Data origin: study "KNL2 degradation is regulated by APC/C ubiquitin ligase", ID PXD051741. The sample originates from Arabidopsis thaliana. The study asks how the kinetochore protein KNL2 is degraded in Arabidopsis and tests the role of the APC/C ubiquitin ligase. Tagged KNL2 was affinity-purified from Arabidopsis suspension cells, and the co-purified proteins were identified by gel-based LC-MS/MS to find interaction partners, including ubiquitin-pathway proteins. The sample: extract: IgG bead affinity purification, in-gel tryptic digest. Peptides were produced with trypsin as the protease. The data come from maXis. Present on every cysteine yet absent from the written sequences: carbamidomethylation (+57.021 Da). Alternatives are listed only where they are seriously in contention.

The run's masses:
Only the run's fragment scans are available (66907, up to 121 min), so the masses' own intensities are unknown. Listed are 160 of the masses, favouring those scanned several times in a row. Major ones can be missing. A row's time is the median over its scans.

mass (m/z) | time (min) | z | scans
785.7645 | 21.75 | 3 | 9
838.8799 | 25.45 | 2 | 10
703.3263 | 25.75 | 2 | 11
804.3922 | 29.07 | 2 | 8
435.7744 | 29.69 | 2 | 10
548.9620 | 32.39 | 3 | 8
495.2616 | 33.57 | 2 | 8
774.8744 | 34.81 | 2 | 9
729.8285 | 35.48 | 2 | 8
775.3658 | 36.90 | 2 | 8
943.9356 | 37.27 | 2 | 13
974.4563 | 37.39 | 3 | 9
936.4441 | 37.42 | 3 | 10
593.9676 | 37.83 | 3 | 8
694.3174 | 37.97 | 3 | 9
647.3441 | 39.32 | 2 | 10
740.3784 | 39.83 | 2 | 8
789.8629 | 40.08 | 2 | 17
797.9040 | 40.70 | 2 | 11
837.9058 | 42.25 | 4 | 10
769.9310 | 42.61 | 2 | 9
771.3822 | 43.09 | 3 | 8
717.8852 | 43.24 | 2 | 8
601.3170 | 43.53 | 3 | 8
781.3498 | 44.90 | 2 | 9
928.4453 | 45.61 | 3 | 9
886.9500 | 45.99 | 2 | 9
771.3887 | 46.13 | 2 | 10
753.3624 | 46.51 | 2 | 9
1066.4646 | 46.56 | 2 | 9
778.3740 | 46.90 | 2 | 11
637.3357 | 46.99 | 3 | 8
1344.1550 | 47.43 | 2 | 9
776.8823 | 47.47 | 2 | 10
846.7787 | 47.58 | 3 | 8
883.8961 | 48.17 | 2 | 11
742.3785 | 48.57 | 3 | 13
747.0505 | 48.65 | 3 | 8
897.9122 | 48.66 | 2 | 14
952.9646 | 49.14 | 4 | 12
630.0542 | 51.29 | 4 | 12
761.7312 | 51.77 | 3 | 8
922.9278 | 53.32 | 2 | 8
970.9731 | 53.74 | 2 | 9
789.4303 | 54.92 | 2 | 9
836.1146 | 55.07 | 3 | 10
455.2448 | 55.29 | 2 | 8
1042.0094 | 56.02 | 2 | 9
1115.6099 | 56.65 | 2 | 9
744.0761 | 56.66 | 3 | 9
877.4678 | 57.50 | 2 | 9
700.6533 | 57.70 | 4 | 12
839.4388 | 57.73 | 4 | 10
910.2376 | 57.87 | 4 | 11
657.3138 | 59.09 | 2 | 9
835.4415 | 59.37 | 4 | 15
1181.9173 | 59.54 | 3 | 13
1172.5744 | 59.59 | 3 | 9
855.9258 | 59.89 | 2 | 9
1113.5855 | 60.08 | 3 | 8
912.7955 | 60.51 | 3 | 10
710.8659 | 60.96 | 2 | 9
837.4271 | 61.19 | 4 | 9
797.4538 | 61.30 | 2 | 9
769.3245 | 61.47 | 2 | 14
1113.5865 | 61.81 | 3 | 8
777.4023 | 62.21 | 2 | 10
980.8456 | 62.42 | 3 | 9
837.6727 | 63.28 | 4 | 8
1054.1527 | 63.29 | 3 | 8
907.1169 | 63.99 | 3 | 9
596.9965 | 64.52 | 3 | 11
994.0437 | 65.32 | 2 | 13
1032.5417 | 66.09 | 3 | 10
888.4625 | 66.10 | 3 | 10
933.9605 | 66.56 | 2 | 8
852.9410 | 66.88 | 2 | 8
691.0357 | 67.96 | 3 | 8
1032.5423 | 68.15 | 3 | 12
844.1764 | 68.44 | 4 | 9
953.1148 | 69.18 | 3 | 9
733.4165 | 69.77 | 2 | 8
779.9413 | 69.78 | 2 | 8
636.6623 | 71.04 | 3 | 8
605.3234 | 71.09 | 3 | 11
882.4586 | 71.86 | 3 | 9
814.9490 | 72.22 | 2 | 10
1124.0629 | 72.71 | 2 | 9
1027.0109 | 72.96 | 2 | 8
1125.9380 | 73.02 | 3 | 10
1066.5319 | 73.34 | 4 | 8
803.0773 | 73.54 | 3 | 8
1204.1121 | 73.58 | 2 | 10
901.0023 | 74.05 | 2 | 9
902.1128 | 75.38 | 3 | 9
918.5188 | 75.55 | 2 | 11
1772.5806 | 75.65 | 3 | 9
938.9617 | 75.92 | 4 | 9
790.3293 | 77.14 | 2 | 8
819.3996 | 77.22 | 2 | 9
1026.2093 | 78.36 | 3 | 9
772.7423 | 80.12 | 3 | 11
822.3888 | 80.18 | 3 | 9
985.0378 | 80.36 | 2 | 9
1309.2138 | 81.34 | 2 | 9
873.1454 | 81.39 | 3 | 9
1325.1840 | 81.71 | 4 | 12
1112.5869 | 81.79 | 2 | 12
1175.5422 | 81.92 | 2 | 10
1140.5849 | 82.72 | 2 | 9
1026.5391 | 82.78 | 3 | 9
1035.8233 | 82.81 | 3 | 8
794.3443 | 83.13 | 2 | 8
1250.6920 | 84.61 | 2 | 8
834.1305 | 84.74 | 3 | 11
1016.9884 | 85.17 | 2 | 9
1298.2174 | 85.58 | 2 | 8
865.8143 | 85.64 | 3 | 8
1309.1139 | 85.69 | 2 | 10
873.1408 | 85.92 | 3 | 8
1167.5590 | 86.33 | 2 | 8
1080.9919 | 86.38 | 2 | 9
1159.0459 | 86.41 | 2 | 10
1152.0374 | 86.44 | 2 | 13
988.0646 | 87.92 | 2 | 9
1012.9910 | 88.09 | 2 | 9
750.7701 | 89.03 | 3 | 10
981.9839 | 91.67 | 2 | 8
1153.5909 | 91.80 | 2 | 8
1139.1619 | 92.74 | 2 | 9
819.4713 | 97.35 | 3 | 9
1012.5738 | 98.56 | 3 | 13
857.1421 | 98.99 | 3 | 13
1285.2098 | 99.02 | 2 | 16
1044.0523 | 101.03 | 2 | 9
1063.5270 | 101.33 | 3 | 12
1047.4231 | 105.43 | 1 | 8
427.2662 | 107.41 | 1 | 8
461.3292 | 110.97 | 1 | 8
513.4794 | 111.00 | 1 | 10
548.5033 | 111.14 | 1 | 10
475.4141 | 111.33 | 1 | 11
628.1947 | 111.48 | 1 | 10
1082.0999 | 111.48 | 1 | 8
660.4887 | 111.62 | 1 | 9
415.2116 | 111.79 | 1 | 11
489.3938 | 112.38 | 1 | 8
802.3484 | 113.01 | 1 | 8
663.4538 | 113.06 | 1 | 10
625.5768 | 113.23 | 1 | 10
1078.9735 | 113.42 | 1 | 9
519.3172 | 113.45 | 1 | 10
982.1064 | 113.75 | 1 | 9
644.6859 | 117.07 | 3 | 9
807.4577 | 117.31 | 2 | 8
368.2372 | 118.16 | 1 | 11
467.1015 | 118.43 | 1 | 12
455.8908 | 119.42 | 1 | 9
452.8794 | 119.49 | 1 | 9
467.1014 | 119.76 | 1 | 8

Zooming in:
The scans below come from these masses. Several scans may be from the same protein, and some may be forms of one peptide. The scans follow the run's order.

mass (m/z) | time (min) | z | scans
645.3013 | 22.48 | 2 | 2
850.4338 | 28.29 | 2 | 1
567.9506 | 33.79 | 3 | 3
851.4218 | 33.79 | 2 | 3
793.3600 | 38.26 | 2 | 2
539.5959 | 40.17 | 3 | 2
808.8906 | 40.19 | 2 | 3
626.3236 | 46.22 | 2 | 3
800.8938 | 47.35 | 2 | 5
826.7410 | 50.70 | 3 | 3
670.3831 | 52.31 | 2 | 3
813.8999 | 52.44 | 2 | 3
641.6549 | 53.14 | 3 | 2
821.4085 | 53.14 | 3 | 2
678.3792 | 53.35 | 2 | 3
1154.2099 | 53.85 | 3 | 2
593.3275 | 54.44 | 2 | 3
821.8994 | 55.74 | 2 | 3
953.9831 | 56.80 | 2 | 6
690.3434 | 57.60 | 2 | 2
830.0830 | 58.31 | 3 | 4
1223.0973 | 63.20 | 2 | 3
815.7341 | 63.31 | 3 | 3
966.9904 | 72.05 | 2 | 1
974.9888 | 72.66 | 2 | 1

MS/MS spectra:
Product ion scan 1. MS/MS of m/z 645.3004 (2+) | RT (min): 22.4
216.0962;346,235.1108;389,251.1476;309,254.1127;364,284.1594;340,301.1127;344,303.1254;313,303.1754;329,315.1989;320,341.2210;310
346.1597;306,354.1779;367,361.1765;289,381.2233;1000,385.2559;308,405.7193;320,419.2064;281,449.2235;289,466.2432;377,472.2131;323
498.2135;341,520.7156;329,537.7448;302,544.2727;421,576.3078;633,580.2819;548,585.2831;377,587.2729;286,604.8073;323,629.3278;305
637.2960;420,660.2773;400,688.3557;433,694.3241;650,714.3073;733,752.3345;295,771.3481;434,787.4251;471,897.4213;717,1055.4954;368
Interpreted peaks: 381.2233 is y3 | 897.4213 is y8 | 449.2235 is y8++ | 1055.4954 is y10 | 235.1108 is b2 | 752.3345 is y6-NH3
Sequence: FSSAGACLDPHK
Reliability: very likely

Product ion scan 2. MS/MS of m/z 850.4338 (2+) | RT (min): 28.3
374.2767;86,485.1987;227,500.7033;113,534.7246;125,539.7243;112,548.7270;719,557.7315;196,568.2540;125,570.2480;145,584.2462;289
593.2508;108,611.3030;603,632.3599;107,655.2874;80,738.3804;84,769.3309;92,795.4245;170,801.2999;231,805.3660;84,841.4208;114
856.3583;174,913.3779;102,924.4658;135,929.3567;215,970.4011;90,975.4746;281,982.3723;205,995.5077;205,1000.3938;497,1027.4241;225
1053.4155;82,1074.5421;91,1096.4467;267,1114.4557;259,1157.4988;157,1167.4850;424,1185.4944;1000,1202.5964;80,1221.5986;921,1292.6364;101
Interpreted peaks: 805.3660 is y9 | 975.4746 is y11 | 1074.5421 is y12 | 1202.5964 is y13 | 841.4208 is precursor-H2O++
Sequence: QLQQQVGLGESSSGPGK
Reliability: very likely

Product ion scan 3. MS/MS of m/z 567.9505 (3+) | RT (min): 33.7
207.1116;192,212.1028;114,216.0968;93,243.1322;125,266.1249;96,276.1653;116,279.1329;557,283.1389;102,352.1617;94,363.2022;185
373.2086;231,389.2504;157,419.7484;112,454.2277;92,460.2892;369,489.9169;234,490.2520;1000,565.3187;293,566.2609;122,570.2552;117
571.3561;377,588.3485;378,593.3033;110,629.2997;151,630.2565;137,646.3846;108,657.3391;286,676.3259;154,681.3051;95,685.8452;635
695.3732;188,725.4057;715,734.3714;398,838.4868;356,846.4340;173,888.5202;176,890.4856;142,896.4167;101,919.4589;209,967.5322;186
Interpreted peaks: 276.1653 is y2 | 389.2504 is y3 | 460.2892 is y4 | 588.3485 is y5 | 725.4057 is y6 | 363.2022 is y6++ | 838.4868 is y7 | 419.7484 is y7++ | 967.5322 is y8 | 593.3033 is y10++ | 657.3391 is y12++ | 685.8452 is y13++ | 734.3714 is y14++ | 489.9169 is y14+++ | 207.1116 is a2 | 212.1028 is internal-PGG | 216.0968 is internal-GAS | 243.1322 is internal-EI | 266.1249 is internal-HQ | 283.1389 is internal-PGGA
Sequence: AYPGGASMEIHQALTR
Reliability: near certain

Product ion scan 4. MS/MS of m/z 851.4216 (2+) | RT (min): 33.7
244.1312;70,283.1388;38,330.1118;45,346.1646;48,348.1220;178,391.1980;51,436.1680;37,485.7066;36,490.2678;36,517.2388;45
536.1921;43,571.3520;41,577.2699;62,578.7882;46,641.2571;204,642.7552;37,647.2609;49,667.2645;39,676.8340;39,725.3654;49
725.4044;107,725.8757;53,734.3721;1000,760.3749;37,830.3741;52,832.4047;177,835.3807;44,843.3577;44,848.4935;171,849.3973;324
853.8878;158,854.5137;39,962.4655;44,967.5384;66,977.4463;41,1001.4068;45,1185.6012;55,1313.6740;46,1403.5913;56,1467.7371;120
The same neutral mass as scan 3, at another charge and at about the same time. Recurring here: that scan's y6, y8 and y14++.
Interpreted peaks: 725.4044 is y6 | 967.5384 is y8 | 1185.6012 is y10 | 1313.6740 is y12 | 1467.7371 is y14 | 734.3721 is y14++ | 517.2388 is b6 | 977.4463 is b10 | 676.8340 is y13-H2O++ | 725.3654 is y14-H2O++ | 283.1388 is internal-PGGA | 330.1118 is internal-SME-H2O | 348.1220 is internal-SME
Sequence: AYPGGASMEIHQALTR
Reliability: likely

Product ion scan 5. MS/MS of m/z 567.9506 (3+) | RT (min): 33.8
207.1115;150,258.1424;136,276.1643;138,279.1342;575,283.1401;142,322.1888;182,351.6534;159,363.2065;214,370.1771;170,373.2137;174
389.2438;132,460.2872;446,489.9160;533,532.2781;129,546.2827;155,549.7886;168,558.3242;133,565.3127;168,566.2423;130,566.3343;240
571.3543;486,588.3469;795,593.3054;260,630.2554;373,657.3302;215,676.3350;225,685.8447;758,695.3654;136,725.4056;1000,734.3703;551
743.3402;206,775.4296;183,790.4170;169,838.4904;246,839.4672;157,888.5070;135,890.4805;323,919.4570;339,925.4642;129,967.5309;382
Same precursor as scan 3 and at about the same time. The peaks in common include that scan's y6++, y7, y8, y10++, y12++, y13++, y14++ and y14+++.
Interpreted peaks: 276.1643 is y2 | 460.2872 is y4 | 588.3469 is y5 | 725.4056 is y6 | 363.2065 is y6++ | 838.4904 is y7 | 967.5309 is y8 | 549.7886 is y9++ | 593.3054 is y10++ | 657.3302 is y12++ | 685.8447 is y13++ | 734.3703 is y14++ | 489.9160 is y14+++ | 207.1115 is a2 | 283.1401 is internal-PGGA
Sequence: AYPGGASMEIHQALTR
Reliability: near certain

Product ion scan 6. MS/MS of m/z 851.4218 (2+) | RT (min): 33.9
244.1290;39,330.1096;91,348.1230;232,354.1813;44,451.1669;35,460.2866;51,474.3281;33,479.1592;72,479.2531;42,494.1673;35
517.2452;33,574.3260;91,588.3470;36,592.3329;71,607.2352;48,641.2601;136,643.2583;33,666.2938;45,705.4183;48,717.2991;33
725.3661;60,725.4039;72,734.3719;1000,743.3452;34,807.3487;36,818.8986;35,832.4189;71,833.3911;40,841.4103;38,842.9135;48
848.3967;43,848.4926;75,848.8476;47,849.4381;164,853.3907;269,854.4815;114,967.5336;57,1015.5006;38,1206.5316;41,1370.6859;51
The same neutral mass as scan 3, in a different charge state and at about the same time. The peaks in common include scan 3's y4, y5, y6, y8 and y14++.
Interpreted peaks: 460.2866 is y4 | 588.3470 is y5 | 725.4039 is y6 | 967.5336 is y8 | 1370.6859 is y13 | 734.3719 is y14++ | 517.2452 is b6 | 725.3661 is y14-H2O++ | 717.2991 is b8-H2O | 842.9135 is precursor-NH3++ | 330.1096 is internal-SME-H2O | 348.1230 is internal-SME
Sequence: AYPGGASMEIHQALTR
Reliability: very likely

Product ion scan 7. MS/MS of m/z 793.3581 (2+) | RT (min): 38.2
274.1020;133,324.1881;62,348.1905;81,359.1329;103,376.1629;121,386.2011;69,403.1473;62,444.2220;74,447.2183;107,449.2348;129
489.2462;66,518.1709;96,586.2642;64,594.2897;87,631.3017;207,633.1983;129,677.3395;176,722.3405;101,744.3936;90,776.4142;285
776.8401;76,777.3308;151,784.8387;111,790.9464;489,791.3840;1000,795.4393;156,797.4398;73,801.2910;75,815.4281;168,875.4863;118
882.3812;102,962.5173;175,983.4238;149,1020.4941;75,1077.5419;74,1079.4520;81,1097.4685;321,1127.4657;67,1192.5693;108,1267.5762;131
Interpreted peaks: 447.2183 is y4 | 594.2897 is y5 | 722.3405 is y6 | 882.3812 is y7 | 983.4238 is y8 | 1097.4685 is y9 | 1267.5762 is y11 | 376.1629 is b4 | 489.2462 is b5 | 1079.4520 is y9-H2O | 359.1329 is b4-NH3 | 586.2642 is b6-NH3 | 784.8387 is precursor-NH3++ | 386.2011 is internal-GLNT
Sequence: GNFGLNTCQFNEGK
Reliability: near certain

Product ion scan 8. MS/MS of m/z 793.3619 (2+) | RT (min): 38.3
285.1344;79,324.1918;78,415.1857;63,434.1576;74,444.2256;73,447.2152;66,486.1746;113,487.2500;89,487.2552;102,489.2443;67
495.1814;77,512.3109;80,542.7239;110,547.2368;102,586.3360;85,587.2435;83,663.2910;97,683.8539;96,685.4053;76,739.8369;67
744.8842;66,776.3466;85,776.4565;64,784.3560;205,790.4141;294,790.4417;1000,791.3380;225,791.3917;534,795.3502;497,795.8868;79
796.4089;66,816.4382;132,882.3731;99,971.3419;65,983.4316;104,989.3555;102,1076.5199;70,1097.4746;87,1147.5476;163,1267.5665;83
The same precursor as scan 7 and at about the same time. Shared peaks include that scan's b5, y4, y7, y8, y9 and y11.
Interpreted peaks: 447.2152 is y4 | 882.3731 is y7 | 983.4316 is y8 | 1097.4746 is y9 | 1267.5665 is y11 | 489.2443 is b5 | 784.3560 is precursor-H2O++
Sequence: GNFGLNTCQFNEGK
Reliability: very likely

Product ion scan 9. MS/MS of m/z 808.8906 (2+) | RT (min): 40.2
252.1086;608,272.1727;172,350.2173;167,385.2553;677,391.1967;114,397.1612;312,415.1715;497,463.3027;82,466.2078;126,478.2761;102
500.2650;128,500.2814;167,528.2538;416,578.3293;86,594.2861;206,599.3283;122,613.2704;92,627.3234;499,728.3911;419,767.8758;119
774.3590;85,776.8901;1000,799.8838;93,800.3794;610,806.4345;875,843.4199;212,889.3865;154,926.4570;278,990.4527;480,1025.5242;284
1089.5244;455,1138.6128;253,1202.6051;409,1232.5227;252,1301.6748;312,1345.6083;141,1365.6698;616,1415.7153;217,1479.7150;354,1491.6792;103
Interpreted peaks: 272.1727 is y2 | 385.2553 is y3 | 500.2814 is y4 | 728.3911 is y6 | 843.4199 is y7 | 990.4527 is y8 | 1089.5244 is y9 | 1202.6051 is y10 | 1365.6698 is y11 | 1479.7150 is y12 | 252.1086 is b2 | 415.1715 is b3 | 528.2538 is b4 | 627.3234 is b5 | 774.3590 is b6 | 889.3865 is b7 | 1232.5227 is b10 | 1345.6083 is b11 | 926.4570 is y8-CH4SO | 1025.5242 is y9-CH4SO | 1138.6128 is y10-CH4SO | 1301.6748 is y11-CH4SO | 1415.7153 is y12-CH4SO | 397.1612 is b3-H2O | 599.3283 is a5 | 776.8901 is precursor-CH4SO++ | 799.8838 is precursor-H2O++ | 800.3794 is precursor-NH3++ | 391.1967 is internal-NYL
Sequence: HNYLVM[+15.9949]DVEDIPR
Reliability: near certain

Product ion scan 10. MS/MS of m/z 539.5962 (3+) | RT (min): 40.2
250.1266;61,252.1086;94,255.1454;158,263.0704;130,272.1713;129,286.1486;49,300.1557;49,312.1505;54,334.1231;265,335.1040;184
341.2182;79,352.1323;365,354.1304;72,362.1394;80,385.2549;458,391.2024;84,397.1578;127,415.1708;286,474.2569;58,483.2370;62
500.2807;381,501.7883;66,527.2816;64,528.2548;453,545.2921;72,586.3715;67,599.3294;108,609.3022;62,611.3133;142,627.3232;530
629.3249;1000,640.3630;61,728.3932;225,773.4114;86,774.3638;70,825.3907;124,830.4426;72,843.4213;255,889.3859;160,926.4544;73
The same neutral mass as scan 9, at another charge and at about the same time. The peaks in common include that scan's b5, b6, b7, y2, y3, y4, y6 and y7.
Interpreted peaks: 272.1713 is y2 | 385.2549 is y3 | 500.2807 is y4 | 629.3249 is y5 | 728.3932 is y6 | 843.4213 is y7 | 252.1086 is b2 | 415.1708 is b3 | 528.2548 is b4 | 627.3232 is b5 | 774.3638 is b6 | 889.3859 is b7 | 255.1454 is y2-NH3 | 611.3133 is y5-H2O | 926.4544 is y8-CH4SO | 397.1578 is b3-H2O | 825.3907 is b7-CH4SO | 599.3294 is a5 | 263.0704 is internal-M[+15.9949]D | 362.1394 is internal-VM[+15.9949]D
Sequence: HNYLVM[+15.9949]DVEDIPR
Reliability: near certain

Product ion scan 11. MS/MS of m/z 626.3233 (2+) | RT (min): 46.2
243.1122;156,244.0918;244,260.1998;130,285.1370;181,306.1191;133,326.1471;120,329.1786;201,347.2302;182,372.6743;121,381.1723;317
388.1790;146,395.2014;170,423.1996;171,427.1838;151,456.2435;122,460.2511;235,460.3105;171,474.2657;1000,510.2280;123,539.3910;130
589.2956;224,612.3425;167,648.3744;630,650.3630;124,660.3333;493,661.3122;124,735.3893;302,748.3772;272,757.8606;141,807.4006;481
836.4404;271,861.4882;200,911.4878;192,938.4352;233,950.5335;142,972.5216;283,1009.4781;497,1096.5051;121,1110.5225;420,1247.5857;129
Interpreted peaks: 260.1998 is y2 | 347.2302 is y3 | 460.3105 is y4 | 648.3744 is y6 | 861.4882 is y8 | 972.5216 is y9-NH3
Sequence: FDQNVGMLSLK
Reliability: near certain

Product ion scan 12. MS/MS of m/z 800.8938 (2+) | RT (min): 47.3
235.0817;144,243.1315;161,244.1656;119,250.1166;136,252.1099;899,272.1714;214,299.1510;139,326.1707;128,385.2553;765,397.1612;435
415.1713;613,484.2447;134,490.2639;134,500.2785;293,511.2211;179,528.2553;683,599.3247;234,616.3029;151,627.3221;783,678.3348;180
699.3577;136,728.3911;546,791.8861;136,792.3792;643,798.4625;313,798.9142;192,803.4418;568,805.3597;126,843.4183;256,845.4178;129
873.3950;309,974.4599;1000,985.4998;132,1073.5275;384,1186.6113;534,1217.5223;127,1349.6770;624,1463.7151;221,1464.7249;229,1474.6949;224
Against scan 9, the neutral mass is about 15.99 Da lighter. The peaks in common include that scan's b3, b4, b5, y2, y3, y4, y6 and y7. Shifted by that mass: scan 9's b7 to 873.3950, y8 to 974.4599, y9 to 1073.5275, y10 to 1186.6113, y11 to 1349.6770.
Interpreted peaks: 272.1714 is y2 | 385.2553 is y3 | 500.2785 is y4 | 728.3911 is y6 | 843.4183 is y7 | 974.4599 is y8 | 1073.5275 is y9 | 1186.6113 is y10 | 1349.6770 is y11 | 1463.7151 is y12 | 252.1099 is b2 | 415.1713 is b3 | 528.2553 is b4 | 627.3221 is b5 | 873.3950 is b7 | 235.0817 is b2-NH3 | 397.1612 is b3-H2O | 599.3247 is a5 | 791.8861 is precursor-H2O++ | 792.3792 is precursor-NH3++ | 326.1707 is internal-DIP | 490.2639 is internal-NYLV | 1464.7249 is y12 M+1
Sequence: HNYLVMDVEDIPR
Reliability: near certain

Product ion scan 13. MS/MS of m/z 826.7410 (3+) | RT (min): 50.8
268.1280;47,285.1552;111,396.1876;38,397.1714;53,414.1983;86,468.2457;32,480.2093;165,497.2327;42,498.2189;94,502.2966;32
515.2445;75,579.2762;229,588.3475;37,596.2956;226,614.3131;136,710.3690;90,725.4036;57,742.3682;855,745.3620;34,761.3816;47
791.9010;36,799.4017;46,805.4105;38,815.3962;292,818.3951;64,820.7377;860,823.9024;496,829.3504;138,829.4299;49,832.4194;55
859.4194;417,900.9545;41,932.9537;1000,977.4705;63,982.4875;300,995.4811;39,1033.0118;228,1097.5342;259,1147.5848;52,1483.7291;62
Interpreted peaks: 588.3475 is y5 | 725.4036 is y6 | 1483.7291 is y14 | 742.3682 is y14++ | 823.9024 is y15++ | 859.4194 is y16++ | 932.9537 is y17++ | 982.4875 is y18++ | 1033.0118 is y19++ | 1097.5342 is y20++ | 285.1552 is b3 | 414.1983 is b4 | 515.2445 is b5 | 614.3131 is b6 | 761.3816 is b7 | 832.4194 is b8 | 995.4811 is b9 | 710.3690 is y14-CH4SO++ | 791.9010 is y15-CH4SO++ | 900.9545 is y17-CH4SO++ | 268.1280 is b3-NH3 | 396.1876 is b4-H2O | 397.1714 is b4-NH3 | 497.2327 is b5-H2O | 498.2189 is b5-NH3 | 815.3962 is b8-NH3 | 977.4705 is b9-H2O | 805.4105 is precursor-CH4SO+++ | 820.7377 is precursor-H2O+++
Sequence: QGVETVFAYPGGASM[+15.9949]EIHQALTR
Reliability: very likely

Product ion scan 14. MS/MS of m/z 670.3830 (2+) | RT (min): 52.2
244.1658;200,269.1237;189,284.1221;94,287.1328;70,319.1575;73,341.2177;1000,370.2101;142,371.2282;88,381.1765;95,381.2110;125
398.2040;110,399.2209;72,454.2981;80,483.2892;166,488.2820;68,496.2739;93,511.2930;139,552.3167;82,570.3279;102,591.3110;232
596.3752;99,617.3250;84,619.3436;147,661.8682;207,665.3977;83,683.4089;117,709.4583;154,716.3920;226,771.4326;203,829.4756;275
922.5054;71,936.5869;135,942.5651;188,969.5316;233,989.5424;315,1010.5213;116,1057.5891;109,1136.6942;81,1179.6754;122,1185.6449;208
Interpreted peaks: 488.2820 is y4 | 617.3250 is y5 | 716.3920 is y6 | 829.4756 is y7 | 942.5651 is y8 | 1057.5891 is y9 | 1185.6449 is y11 | 398.2040 is b4 | 511.2930 is b5 | 287.1328 is y2-NH3 | 381.1765 is b4-NH3 | 370.2101 is a4 | 483.2892 is a5 | 661.8682 is precursor-NH3++
Sequence: [+26.0157]-KGADILVEALER
Reliability: very likely

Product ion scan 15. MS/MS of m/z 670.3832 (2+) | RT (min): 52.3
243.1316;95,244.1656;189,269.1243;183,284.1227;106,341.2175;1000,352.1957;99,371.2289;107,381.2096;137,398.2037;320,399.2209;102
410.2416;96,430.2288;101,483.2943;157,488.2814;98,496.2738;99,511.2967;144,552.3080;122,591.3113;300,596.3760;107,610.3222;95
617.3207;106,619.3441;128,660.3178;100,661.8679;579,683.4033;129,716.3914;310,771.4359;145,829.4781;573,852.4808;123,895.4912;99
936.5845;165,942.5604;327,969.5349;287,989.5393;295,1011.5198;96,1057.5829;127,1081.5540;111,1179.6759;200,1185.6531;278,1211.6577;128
Interpreted peaks: 488.2814 is y4 | 617.3207 is y5 | 716.3914 is y6 | 829.4781 is y7 | 942.5604 is y8 | 1057.5829 is y9 | 1185.6531 is y11 | 398.2037 is b4 | 852.4808 is b8 | 661.8679 is precursor-NH3++
Sequence: [+26.0157]-KGADILVEALER
Reliability: toss-up

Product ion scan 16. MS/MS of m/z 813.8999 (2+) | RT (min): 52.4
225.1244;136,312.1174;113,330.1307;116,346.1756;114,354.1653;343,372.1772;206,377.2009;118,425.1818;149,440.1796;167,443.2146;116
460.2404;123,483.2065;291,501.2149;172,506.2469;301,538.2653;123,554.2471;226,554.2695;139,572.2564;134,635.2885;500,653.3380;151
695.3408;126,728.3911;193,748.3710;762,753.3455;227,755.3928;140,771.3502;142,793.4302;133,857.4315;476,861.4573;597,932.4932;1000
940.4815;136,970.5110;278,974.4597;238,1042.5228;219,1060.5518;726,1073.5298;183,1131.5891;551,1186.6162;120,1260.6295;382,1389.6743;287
Interpreted peaks: no assignments
Sequence: no peptide assigned

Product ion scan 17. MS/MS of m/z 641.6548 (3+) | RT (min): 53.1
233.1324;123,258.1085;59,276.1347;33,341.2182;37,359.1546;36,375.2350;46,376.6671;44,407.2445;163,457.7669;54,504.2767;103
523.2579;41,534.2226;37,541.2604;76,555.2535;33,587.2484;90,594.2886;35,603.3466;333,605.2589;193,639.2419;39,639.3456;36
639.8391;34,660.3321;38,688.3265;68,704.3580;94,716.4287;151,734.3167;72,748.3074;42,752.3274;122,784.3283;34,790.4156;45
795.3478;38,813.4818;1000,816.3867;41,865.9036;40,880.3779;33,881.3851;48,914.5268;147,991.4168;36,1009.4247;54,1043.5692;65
Interpreted peaks: 375.2350 is y3 | 504.2767 is y4 | 603.3466 is y5 | 716.4287 is y6 | 813.4818 is y7 | 407.2445 is y7++ | 914.5268 is y8 | 457.7669 is y8++ | 1043.5692 is y9 | 534.2226 is b5 | 605.2589 is b6 | 752.3274 is b7 | 880.3779 is b8 | 1009.4247 is b9 | 541.2604 is b6-CH4SO | 587.2484 is b6-H2O | 688.3265 is b7-CH4SO | 734.3167 is b7-H2O | 816.3867 is b8-CH4SO | 991.4168 is b9-H2O | 233.1324 is a2 | 258.1085 is internal-QE | 276.1347 is internal-FQ | 359.1546 is internal-QET
Sequence: M[+15.9949]IGTDAFQETPIVEVTR
Reliability: near certain

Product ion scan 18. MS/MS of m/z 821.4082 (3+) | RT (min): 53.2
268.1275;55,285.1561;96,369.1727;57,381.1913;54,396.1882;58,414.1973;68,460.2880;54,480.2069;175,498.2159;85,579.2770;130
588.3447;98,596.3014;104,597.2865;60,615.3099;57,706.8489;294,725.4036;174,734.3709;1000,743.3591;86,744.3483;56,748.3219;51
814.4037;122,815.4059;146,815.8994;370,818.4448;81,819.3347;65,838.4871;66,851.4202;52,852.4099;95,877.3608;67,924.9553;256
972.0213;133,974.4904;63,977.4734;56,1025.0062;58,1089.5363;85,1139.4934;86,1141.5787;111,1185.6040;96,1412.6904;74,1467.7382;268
Against scan 13, this peptide measures about 16.00 Da lighter. Shared peaks include that scan's b3, b4, y5 and y6. Moved by the same mass, divided by the ion's charge: that scan's y14 to 1467.7382, y14++ to 734.3709, y15++ to 815.8994, y16++ to 851.4202, y17++ to 924.9553.
Interpreted peaks: 460.2880 is y4 | 588.3447 is y5 | 725.4036 is y6 | 838.4871 is y7 | 1185.6040 is y10 | 1467.7382 is y14 | 734.3709 is y14++ | 815.8994 is y15++ | 851.4202 is y16++ | 924.9553 is y17++ | 974.4904 is y18++ | 1025.0062 is y19++ | 1089.5363 is y20++ | 285.1561 is b3 | 414.1973 is b4 | 268.1275 is b3-NH3 | 396.1882 is b4-H2O | 498.2159 is b5-NH3 | 596.3014 is b6-H2O | 597.2865 is b6-NH3 | 744.3483 is b7-NH3 | 814.4037 is b8-H2O | 977.4734 is b9-H2O | 815.4059 is precursor-H2O+++
Sequence: QGVETVFAYPGGASMEIHQALTR
Reliability: near certain

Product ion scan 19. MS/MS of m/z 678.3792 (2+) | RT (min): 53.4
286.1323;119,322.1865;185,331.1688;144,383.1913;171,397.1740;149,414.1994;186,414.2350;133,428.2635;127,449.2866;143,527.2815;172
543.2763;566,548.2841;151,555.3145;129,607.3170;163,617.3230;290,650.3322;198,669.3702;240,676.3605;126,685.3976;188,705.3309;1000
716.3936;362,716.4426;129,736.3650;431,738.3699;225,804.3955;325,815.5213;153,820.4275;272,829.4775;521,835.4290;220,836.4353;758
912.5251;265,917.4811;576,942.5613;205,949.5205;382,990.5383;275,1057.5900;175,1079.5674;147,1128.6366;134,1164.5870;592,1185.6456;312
Relative to scan 14, this peptide measures about 15.99 Da heavier. Shared peaks include scan 14's y5, y6, y7, y8, y9 and y11. Shifted by that mass: scan 14's b4 to 414.1994, b5 to 527.2815.
Interpreted peaks: 617.3230 is y5 | 716.3936 is y6 | 829.4775 is y7 | 942.5613 is y8 | 1057.5900 is y9 | 1185.6456 is y11 | 414.1994 is b4 | 527.2815 is b5 | 397.1740 is b4-NH3 | 669.3702 is precursor-H2O++
Sequence: [+42.0106]-KGADILVEALER
Reliability: very likely

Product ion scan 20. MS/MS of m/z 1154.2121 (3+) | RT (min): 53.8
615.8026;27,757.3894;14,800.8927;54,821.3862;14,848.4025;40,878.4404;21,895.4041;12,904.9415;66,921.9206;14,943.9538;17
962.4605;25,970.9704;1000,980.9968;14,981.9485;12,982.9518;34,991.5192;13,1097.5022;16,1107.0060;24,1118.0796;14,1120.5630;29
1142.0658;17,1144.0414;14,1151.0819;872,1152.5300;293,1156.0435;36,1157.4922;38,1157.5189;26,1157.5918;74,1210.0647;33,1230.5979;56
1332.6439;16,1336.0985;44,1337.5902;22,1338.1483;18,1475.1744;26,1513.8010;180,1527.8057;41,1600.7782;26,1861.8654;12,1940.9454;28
Interpreted peaks: 1230.5979 is y11 | 615.8026 is y11++ | 1600.7782 is y15 | 800.8927 is y15++ | 943.9538 is y18++ | 1142.0658 is y22-NH3++
Sequence: NQDASQLDMGTVNTVNTAPSSVPQVDEASLESR
Reliability: toss-up

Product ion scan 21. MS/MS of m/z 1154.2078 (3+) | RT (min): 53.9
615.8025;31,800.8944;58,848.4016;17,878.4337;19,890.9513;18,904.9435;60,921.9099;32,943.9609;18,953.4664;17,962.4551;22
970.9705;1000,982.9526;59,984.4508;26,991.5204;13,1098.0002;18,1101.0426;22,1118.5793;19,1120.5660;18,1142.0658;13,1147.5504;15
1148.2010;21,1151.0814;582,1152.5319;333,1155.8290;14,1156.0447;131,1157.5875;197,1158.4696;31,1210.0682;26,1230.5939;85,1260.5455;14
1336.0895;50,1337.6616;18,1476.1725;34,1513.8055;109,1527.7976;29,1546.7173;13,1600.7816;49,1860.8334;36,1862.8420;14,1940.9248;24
Interpreted peaks: 1230.5939 is y11 | 615.8025 is y11++ | 1600.7816 is y15 | 800.8944 is y15++ | 943.9609 is y18++ | 1101.0426 is y21++ | 1260.5455 is b12 | 1860.8334 is b18 | 878.4337 is y17-NH3++ | 1142.0658 is y22-NH3++ | 1148.2010 is precursor-H2O+++
Sequence: NQDASQLDMGTVNTVNTAPSSVPQVDEASLESR
Reliability: toss-up

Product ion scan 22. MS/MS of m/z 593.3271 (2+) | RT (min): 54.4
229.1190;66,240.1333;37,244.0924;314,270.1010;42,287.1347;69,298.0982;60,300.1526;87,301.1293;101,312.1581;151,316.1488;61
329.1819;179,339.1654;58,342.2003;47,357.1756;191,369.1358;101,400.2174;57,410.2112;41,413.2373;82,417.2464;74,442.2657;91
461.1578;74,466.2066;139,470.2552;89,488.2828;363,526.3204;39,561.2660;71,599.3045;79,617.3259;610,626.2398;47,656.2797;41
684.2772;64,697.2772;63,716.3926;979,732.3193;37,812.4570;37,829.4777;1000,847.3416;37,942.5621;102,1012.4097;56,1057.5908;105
Compared with scan 14, the neutral mass is about 154.11 Da lighter. Recurring here: that scan's y4, y5, y6, y7, y8 and y9. Shifted by that mass: that scan's b4 to 244.0924 (b3 here), b5 to 357.1756 (b4 here).
Interpreted peaks: 417.2464 is y3 | 488.2828 is y4 | 617.3259 is y5 | 716.3926 is y6 | 829.4777 is y7 | 942.5621 is y8 | 1057.5908 is y9 | 244.0924 is b3 | 357.1756 is b4 | 470.2552 is b5 | 287.1347 is y2-NH3 | 400.2174 is y3-NH3 | 812.4570 is y7-NH3 | 339.1654 is b4-H2O | 329.1819 is a4 | 442.2657 is a5 | 229.1190 is internal-DI | 300.1526 is internal-ADI | 342.2003 is internal-DIL | 413.2373 is internal-ADIL
Sequence: GADILVEALER
Reliability: near certain

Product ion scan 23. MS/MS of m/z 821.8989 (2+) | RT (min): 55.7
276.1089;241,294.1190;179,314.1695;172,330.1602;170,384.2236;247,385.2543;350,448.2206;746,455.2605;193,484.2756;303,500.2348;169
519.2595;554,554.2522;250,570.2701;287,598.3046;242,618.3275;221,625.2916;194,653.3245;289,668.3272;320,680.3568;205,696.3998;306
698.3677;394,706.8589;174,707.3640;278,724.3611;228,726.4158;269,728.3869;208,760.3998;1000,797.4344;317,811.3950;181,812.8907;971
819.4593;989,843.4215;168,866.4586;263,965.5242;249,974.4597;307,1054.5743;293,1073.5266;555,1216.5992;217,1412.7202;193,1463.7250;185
Relative to scan 12, the neutral mass is about 42.01 Da heavier. Recurring here: scan 12's y3, y6, y7, y8, y9 and y12. Shifted by that mass: that scan's b2 to 294.1190, b4 to 570.2701.
Interpreted peaks: 385.2543 is y3 | 728.3869 is y6 | 843.4215 is y7 | 974.4597 is y8 | 1073.5266 is y9 | 1463.7250 is y12 | 294.1190 is b2 | 570.2701 is b4 | 276.1089 is b2-H2O | 812.8907 is precursor-H2O++
Sequence: [+42.0106]-HNYLVMDVEDIPR
Reliability: likely

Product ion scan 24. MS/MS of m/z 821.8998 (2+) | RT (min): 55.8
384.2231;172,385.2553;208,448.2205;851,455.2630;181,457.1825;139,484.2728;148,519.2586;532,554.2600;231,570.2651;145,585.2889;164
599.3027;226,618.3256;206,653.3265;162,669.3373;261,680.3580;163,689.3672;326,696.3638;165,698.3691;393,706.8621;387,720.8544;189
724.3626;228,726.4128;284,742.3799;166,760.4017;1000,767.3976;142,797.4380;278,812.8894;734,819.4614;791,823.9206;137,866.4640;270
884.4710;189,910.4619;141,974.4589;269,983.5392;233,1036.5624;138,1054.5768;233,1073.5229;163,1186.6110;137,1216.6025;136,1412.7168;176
Interpreted peaks: 385.2553 is y3 | 974.4589 is y8 | 1073.5229 is y9 | 1186.6110 is y10 | 457.1825 is b3 | 570.2651 is b4 | 669.3373 is b5 | 812.8894 is precursor-H2O++
Sequence: [+42.0106]-HNYLVMDVEDIPR
Reliability: long shot

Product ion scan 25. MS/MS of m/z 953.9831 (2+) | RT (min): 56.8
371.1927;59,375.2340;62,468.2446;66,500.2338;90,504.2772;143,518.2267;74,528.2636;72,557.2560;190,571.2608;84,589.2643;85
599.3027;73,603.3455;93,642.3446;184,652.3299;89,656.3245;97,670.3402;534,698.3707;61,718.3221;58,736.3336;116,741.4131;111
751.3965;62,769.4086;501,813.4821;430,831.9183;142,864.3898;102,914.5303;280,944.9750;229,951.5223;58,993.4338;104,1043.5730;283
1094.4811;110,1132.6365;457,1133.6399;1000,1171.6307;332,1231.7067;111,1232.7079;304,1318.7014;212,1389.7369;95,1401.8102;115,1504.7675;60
Relative to scan 17, the neutral mass is about 15.99 Da lighter. Recurring here: scan 17's y3, y4, y5, y7, y8 and y9. Shifted by that mass: that scan's b5 to 518.2267, b6 to 589.2643, b7 to 736.3336, b8 to 864.3898, b9 to 993.4338.
Interpreted peaks: 375.2340 is y3 | 504.2772 is y4 | 603.3455 is y5 | 813.4821 is y7 | 914.5303 is y8 | 1043.5730 is y9 | 1171.6307 is y10 | 1318.7014 is y11 | 1389.7369 is y12 | 1504.7675 is y13 | 831.9183 is y15++ | 518.2267 is b5 | 589.2643 is b6 | 736.3336 is b7 | 864.3898 is b8 | 993.4338 is b9 | 1094.4811 is b10 | 718.3221 is b7-H2O | 944.9750 is precursor-H2O++
Sequence: MIGTDAFQETPIVEVTR
Reliability: near certain

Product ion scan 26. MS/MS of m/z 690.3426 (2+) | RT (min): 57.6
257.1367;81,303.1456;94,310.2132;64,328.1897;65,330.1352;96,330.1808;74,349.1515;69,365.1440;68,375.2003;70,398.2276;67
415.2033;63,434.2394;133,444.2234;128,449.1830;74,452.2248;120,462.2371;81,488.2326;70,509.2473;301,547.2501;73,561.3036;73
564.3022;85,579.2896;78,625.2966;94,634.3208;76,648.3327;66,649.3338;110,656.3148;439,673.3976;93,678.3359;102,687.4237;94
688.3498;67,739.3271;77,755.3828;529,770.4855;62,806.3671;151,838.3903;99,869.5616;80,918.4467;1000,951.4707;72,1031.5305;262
Interpreted peaks: 452.2248 is y4 | 509.2473 is y5 | 656.3148 is y6 | 755.3828 is y7 | 918.4467 is y8 | 1031.5305 is y9 | 349.1515 is b4 | 462.2371 is b5 | 625.2966 is b6 | 444.2234 is b5-H2O | 434.2394 is a5
Sequence: GGSFLYVFGGYGR
Reliability: near certain

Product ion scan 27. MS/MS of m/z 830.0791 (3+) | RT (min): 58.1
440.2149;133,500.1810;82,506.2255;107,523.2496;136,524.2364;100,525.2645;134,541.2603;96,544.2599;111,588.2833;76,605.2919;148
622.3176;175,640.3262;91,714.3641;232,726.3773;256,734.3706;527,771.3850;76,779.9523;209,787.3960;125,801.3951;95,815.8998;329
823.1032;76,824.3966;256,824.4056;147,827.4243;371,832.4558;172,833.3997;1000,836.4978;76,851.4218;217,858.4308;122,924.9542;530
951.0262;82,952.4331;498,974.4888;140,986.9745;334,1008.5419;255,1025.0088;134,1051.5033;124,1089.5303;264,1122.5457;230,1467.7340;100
Interpreted peaks: 1467.7340 is y14 | 734.3706 is y14++ | 815.8998 is y15++ | 851.4218 is y16++ | 924.9542 is y17++ | 974.4888 is y18++ | 1025.0088 is y19++ | 1089.5303 is y20++ | 440.2149 is b4 | 541.2603 is b5 | 640.3262 is b6 | 787.3960 is b7 | 858.4308 is b8 | 523.2496 is b5-H2O | 524.2364 is b5-NH3 | 622.3176 is b6-H2O | 824.4056 is precursor-NH3+++
Sequence: [+26.0157]-QGVETVFAYPGGASMEIHQALTR
Reliability: long shot

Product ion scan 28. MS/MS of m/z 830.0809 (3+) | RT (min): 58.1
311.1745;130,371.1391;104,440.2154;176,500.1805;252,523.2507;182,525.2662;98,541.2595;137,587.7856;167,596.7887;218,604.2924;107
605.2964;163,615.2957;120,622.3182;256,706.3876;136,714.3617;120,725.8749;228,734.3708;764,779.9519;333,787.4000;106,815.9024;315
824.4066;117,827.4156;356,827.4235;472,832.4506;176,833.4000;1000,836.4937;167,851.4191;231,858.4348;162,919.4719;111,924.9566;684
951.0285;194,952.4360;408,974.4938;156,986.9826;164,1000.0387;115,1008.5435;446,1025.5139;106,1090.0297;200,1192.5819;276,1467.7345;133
Interpreted peaks: 1467.7345 is y14 | 734.3708 is y14++ | 815.9024 is y15++ | 851.4191 is y16++ | 924.9566 is y17++ | 974.4938 is y18++ | 311.1745 is b3 | 440.2154 is b4 | 541.2595 is b5 | 787.4000 is b7 | 858.4348 is b8 | 523.2507 is b5-H2O | 622.3182 is b6-H2O | 824.4066 is precursor-NH3+++
Sequence: [+26.0157]-QGVETVFAYPGGASMEIHQALTR
Reliability: toss-up

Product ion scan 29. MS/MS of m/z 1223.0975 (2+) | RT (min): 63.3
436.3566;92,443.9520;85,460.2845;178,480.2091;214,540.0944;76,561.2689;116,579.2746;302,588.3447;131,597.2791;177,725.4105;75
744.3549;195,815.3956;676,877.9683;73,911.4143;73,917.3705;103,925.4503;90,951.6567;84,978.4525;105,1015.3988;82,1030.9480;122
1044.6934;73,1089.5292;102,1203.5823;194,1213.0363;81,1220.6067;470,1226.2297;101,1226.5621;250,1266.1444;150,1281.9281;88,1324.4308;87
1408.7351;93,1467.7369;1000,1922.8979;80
Compared with scan 18, this peptide measures about 17.02 Da lighter. The peaks in common include that scan's y4, y5, y6, y14 and y20++.
Interpreted peaks: 460.2845 is y4 | 588.3447 is y5 | 725.4105 is y6 | 1467.7369 is y14 | 1089.5292 is y20++ | 597.2791 is b6 | 744.3549 is b7 | 815.3956 is b8 | 978.4525 is b9 | 480.2091 is b5-H2O | 579.2746 is b6-H2O
Sequence: [-17.0265]-QGVETVFAYPGGASMEIHQALTR
Reliability: very likely

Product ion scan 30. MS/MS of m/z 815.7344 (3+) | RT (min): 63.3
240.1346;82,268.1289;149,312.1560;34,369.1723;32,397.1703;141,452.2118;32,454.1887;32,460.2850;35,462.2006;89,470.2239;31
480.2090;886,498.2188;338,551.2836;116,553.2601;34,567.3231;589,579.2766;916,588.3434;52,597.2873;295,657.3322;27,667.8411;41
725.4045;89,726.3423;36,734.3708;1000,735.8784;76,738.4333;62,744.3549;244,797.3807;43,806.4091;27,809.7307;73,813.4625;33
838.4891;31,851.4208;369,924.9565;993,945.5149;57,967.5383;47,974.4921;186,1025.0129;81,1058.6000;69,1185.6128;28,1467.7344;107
Same neutral mass as scan 29, at another charge and at about the same time. Recurring here: that scan's b6, b7, y4, y5, y6 and y14.
Interpreted peaks: 460.2850 is y4 | 588.3434 is y5 | 725.4045 is y6 | 838.4891 is y7 | 967.5383 is y8 | 1185.6128 is y10 | 657.3322 is y12++ | 1467.7344 is y14 | 734.3708 is y14++ | 851.4208 is y16++ | 924.9565 is y17++ | 974.4921 is y18++ | 1025.0129 is y19++ | 268.1289 is b3 | 397.1703 is b4 | 498.2188 is b5 | 597.2873 is b6 | 744.3549 is b7 | 480.2090 is b5-H2O | 579.2766 is b6-H2O | 726.3423 is b7-H2O | 797.3807 is b8-H2O | 240.1346 is a3 | 470.2239 is a5 | 809.7307 is precursor-H2O+++
Sequence: [-17.0265]-QGVETVFAYPGGASMEIHQALTR
Reliability: near certain

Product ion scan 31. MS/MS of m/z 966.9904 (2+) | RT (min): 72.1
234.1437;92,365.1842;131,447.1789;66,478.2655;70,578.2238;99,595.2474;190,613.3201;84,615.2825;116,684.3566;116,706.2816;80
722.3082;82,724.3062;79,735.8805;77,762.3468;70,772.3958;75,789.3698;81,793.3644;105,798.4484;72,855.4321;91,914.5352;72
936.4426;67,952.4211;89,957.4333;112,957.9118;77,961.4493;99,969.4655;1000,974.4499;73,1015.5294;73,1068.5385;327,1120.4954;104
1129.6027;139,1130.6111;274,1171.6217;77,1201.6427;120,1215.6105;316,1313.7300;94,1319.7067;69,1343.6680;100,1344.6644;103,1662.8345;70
Interpreted peaks: 914.5352 is y8 | 1171.6217 is y10 | 1662.8345 is y15 | 615.2825 is b6 | 762.3468 is b7 | 1120.4954 is b10
Sequence: [+26.0157]-MIGTDAFQETPIVEVTR
Reliability: toss-up

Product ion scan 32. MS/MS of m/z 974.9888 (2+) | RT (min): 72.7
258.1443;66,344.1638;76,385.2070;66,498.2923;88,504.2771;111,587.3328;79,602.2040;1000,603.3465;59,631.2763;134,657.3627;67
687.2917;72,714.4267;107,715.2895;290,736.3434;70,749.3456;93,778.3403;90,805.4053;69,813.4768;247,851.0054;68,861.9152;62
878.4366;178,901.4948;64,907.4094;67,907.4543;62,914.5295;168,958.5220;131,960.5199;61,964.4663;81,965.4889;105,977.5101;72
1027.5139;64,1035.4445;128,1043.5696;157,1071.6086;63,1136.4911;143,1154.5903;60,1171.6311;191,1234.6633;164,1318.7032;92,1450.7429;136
Against scan 17, this peptide measures about 26.02 Da heavier. Shared peaks include that scan's y4, y5, y7, y8 and y9. Moved by the same mass: that scan's b6 to 631.2763, b7 to 778.3403, b9 to 1035.4445.
Interpreted peaks: 504.2771 is y4 | 603.3465 is y5 | 813.4768 is y7 | 914.5295 is y8 | 1043.5696 is y9 | 1171.6311 is y10 | 1318.7032 is y11 | 344.1638 is b3 | 631.2763 is b6 | 778.3403 is b7 | 1035.4445 is b9 | 1136.4911 is b10
Sequence: [+26.0157]-M[+15.9949]IGTDAFQETPIVEVTR
Reliability: very likely

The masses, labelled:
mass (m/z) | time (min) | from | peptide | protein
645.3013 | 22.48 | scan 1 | FSSAGACLDPHK | F25I16.5 protein (Q9FZ82)
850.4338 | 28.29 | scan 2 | QLQQQVGLGESSSGPGK | F25I16.5 protein (Q9FZ82)
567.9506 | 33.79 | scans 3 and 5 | AYPGGASMEIHQALTR | ALS
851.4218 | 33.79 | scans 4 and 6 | AYPGGASMEIHQALTR | ALS
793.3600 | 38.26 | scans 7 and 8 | GNFGLNTCQFNEGK | F25I16.5 protein (Q9FZ82)
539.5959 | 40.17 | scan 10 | HNYLVM[+15.9949]DVEDIPR | ALS
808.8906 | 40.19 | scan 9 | HNYLVM[+15.9949]DVEDIPR | ALS
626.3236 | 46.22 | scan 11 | FDQNVGMLSLK | F25I16.5 protein (Q9FZ82)
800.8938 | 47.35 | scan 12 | HNYLVMDVEDIPR | ALS
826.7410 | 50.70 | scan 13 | QGVETVFAYPGGASM[+15.9949]EIHQALTR | ALS
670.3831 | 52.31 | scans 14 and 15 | [+26.0157]-KGADILVEALER | ALS
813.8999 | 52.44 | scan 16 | unlabelled | -
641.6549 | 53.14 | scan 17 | M[+15.9949]IGTDAFQETPIVEVTR | ALS
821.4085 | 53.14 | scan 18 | QGVETVFAYPGGASMEIHQALTR | ALS
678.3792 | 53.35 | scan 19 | [+42.0106]-KGADILVEALER | ALS
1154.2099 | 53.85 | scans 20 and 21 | NQDASQLDMGTVNTVNTAPSSVPQVDEASLESR (uncertain) | F25I16.5 protein (Q9FZ82), if the peptide is right
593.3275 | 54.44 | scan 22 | GADILVEALER | ALS
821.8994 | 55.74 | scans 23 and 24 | [+42.0106]-HNYLVMDVEDIPR (uncertain) | ALS, if the peptide is right
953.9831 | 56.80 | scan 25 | MIGTDAFQETPIVEVTR | ALS
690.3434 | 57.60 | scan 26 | GGSFLYVFGGYGR | F25I16.5 protein (Q9FZ82)
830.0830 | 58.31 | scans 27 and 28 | [+26.0157]-QGVETVFAYPGGASMEIHQALTR (only a guess) | ALS, if the peptide is right
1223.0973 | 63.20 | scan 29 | [-17.0265]-QGVETVFAYPGGASMEIHQALTR | ALS
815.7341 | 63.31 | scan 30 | [-17.0265]-QGVETVFAYPGGASMEIHQALTR | ALS
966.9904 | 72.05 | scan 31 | [+26.0157]-MIGTDAFQETPIVEVTR (only a guess) | ALS, if the peptide is right
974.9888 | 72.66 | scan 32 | [+26.0157]-M[+15.9949]IGTDAFQETPIVEVTR | ALS

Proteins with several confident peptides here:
- Scans 1, 2, 7, 8, 11 and 26: 5 peptides of F25I16.5 protein (At1g18610, Q9FZ82). These scans cover residues 8-24, 35-47, 287-298, 331-341 and 373-386 of its 556 residues. Scans 20 and 21 may belong here too.
- Scans 3, 5, 6, 9, 10, 12, 13, 14, 17, 18, 19, 22, 25, 29, 30 and 32: 6 peptides of Acetolactate synthase, chloroplastic (ALS, P17597). These scans cover residues 98-132, 200-216 and 221-233 of its 670 residues. Scans 4, 15, 23, 24, 27, 28 and 31 may belong here too.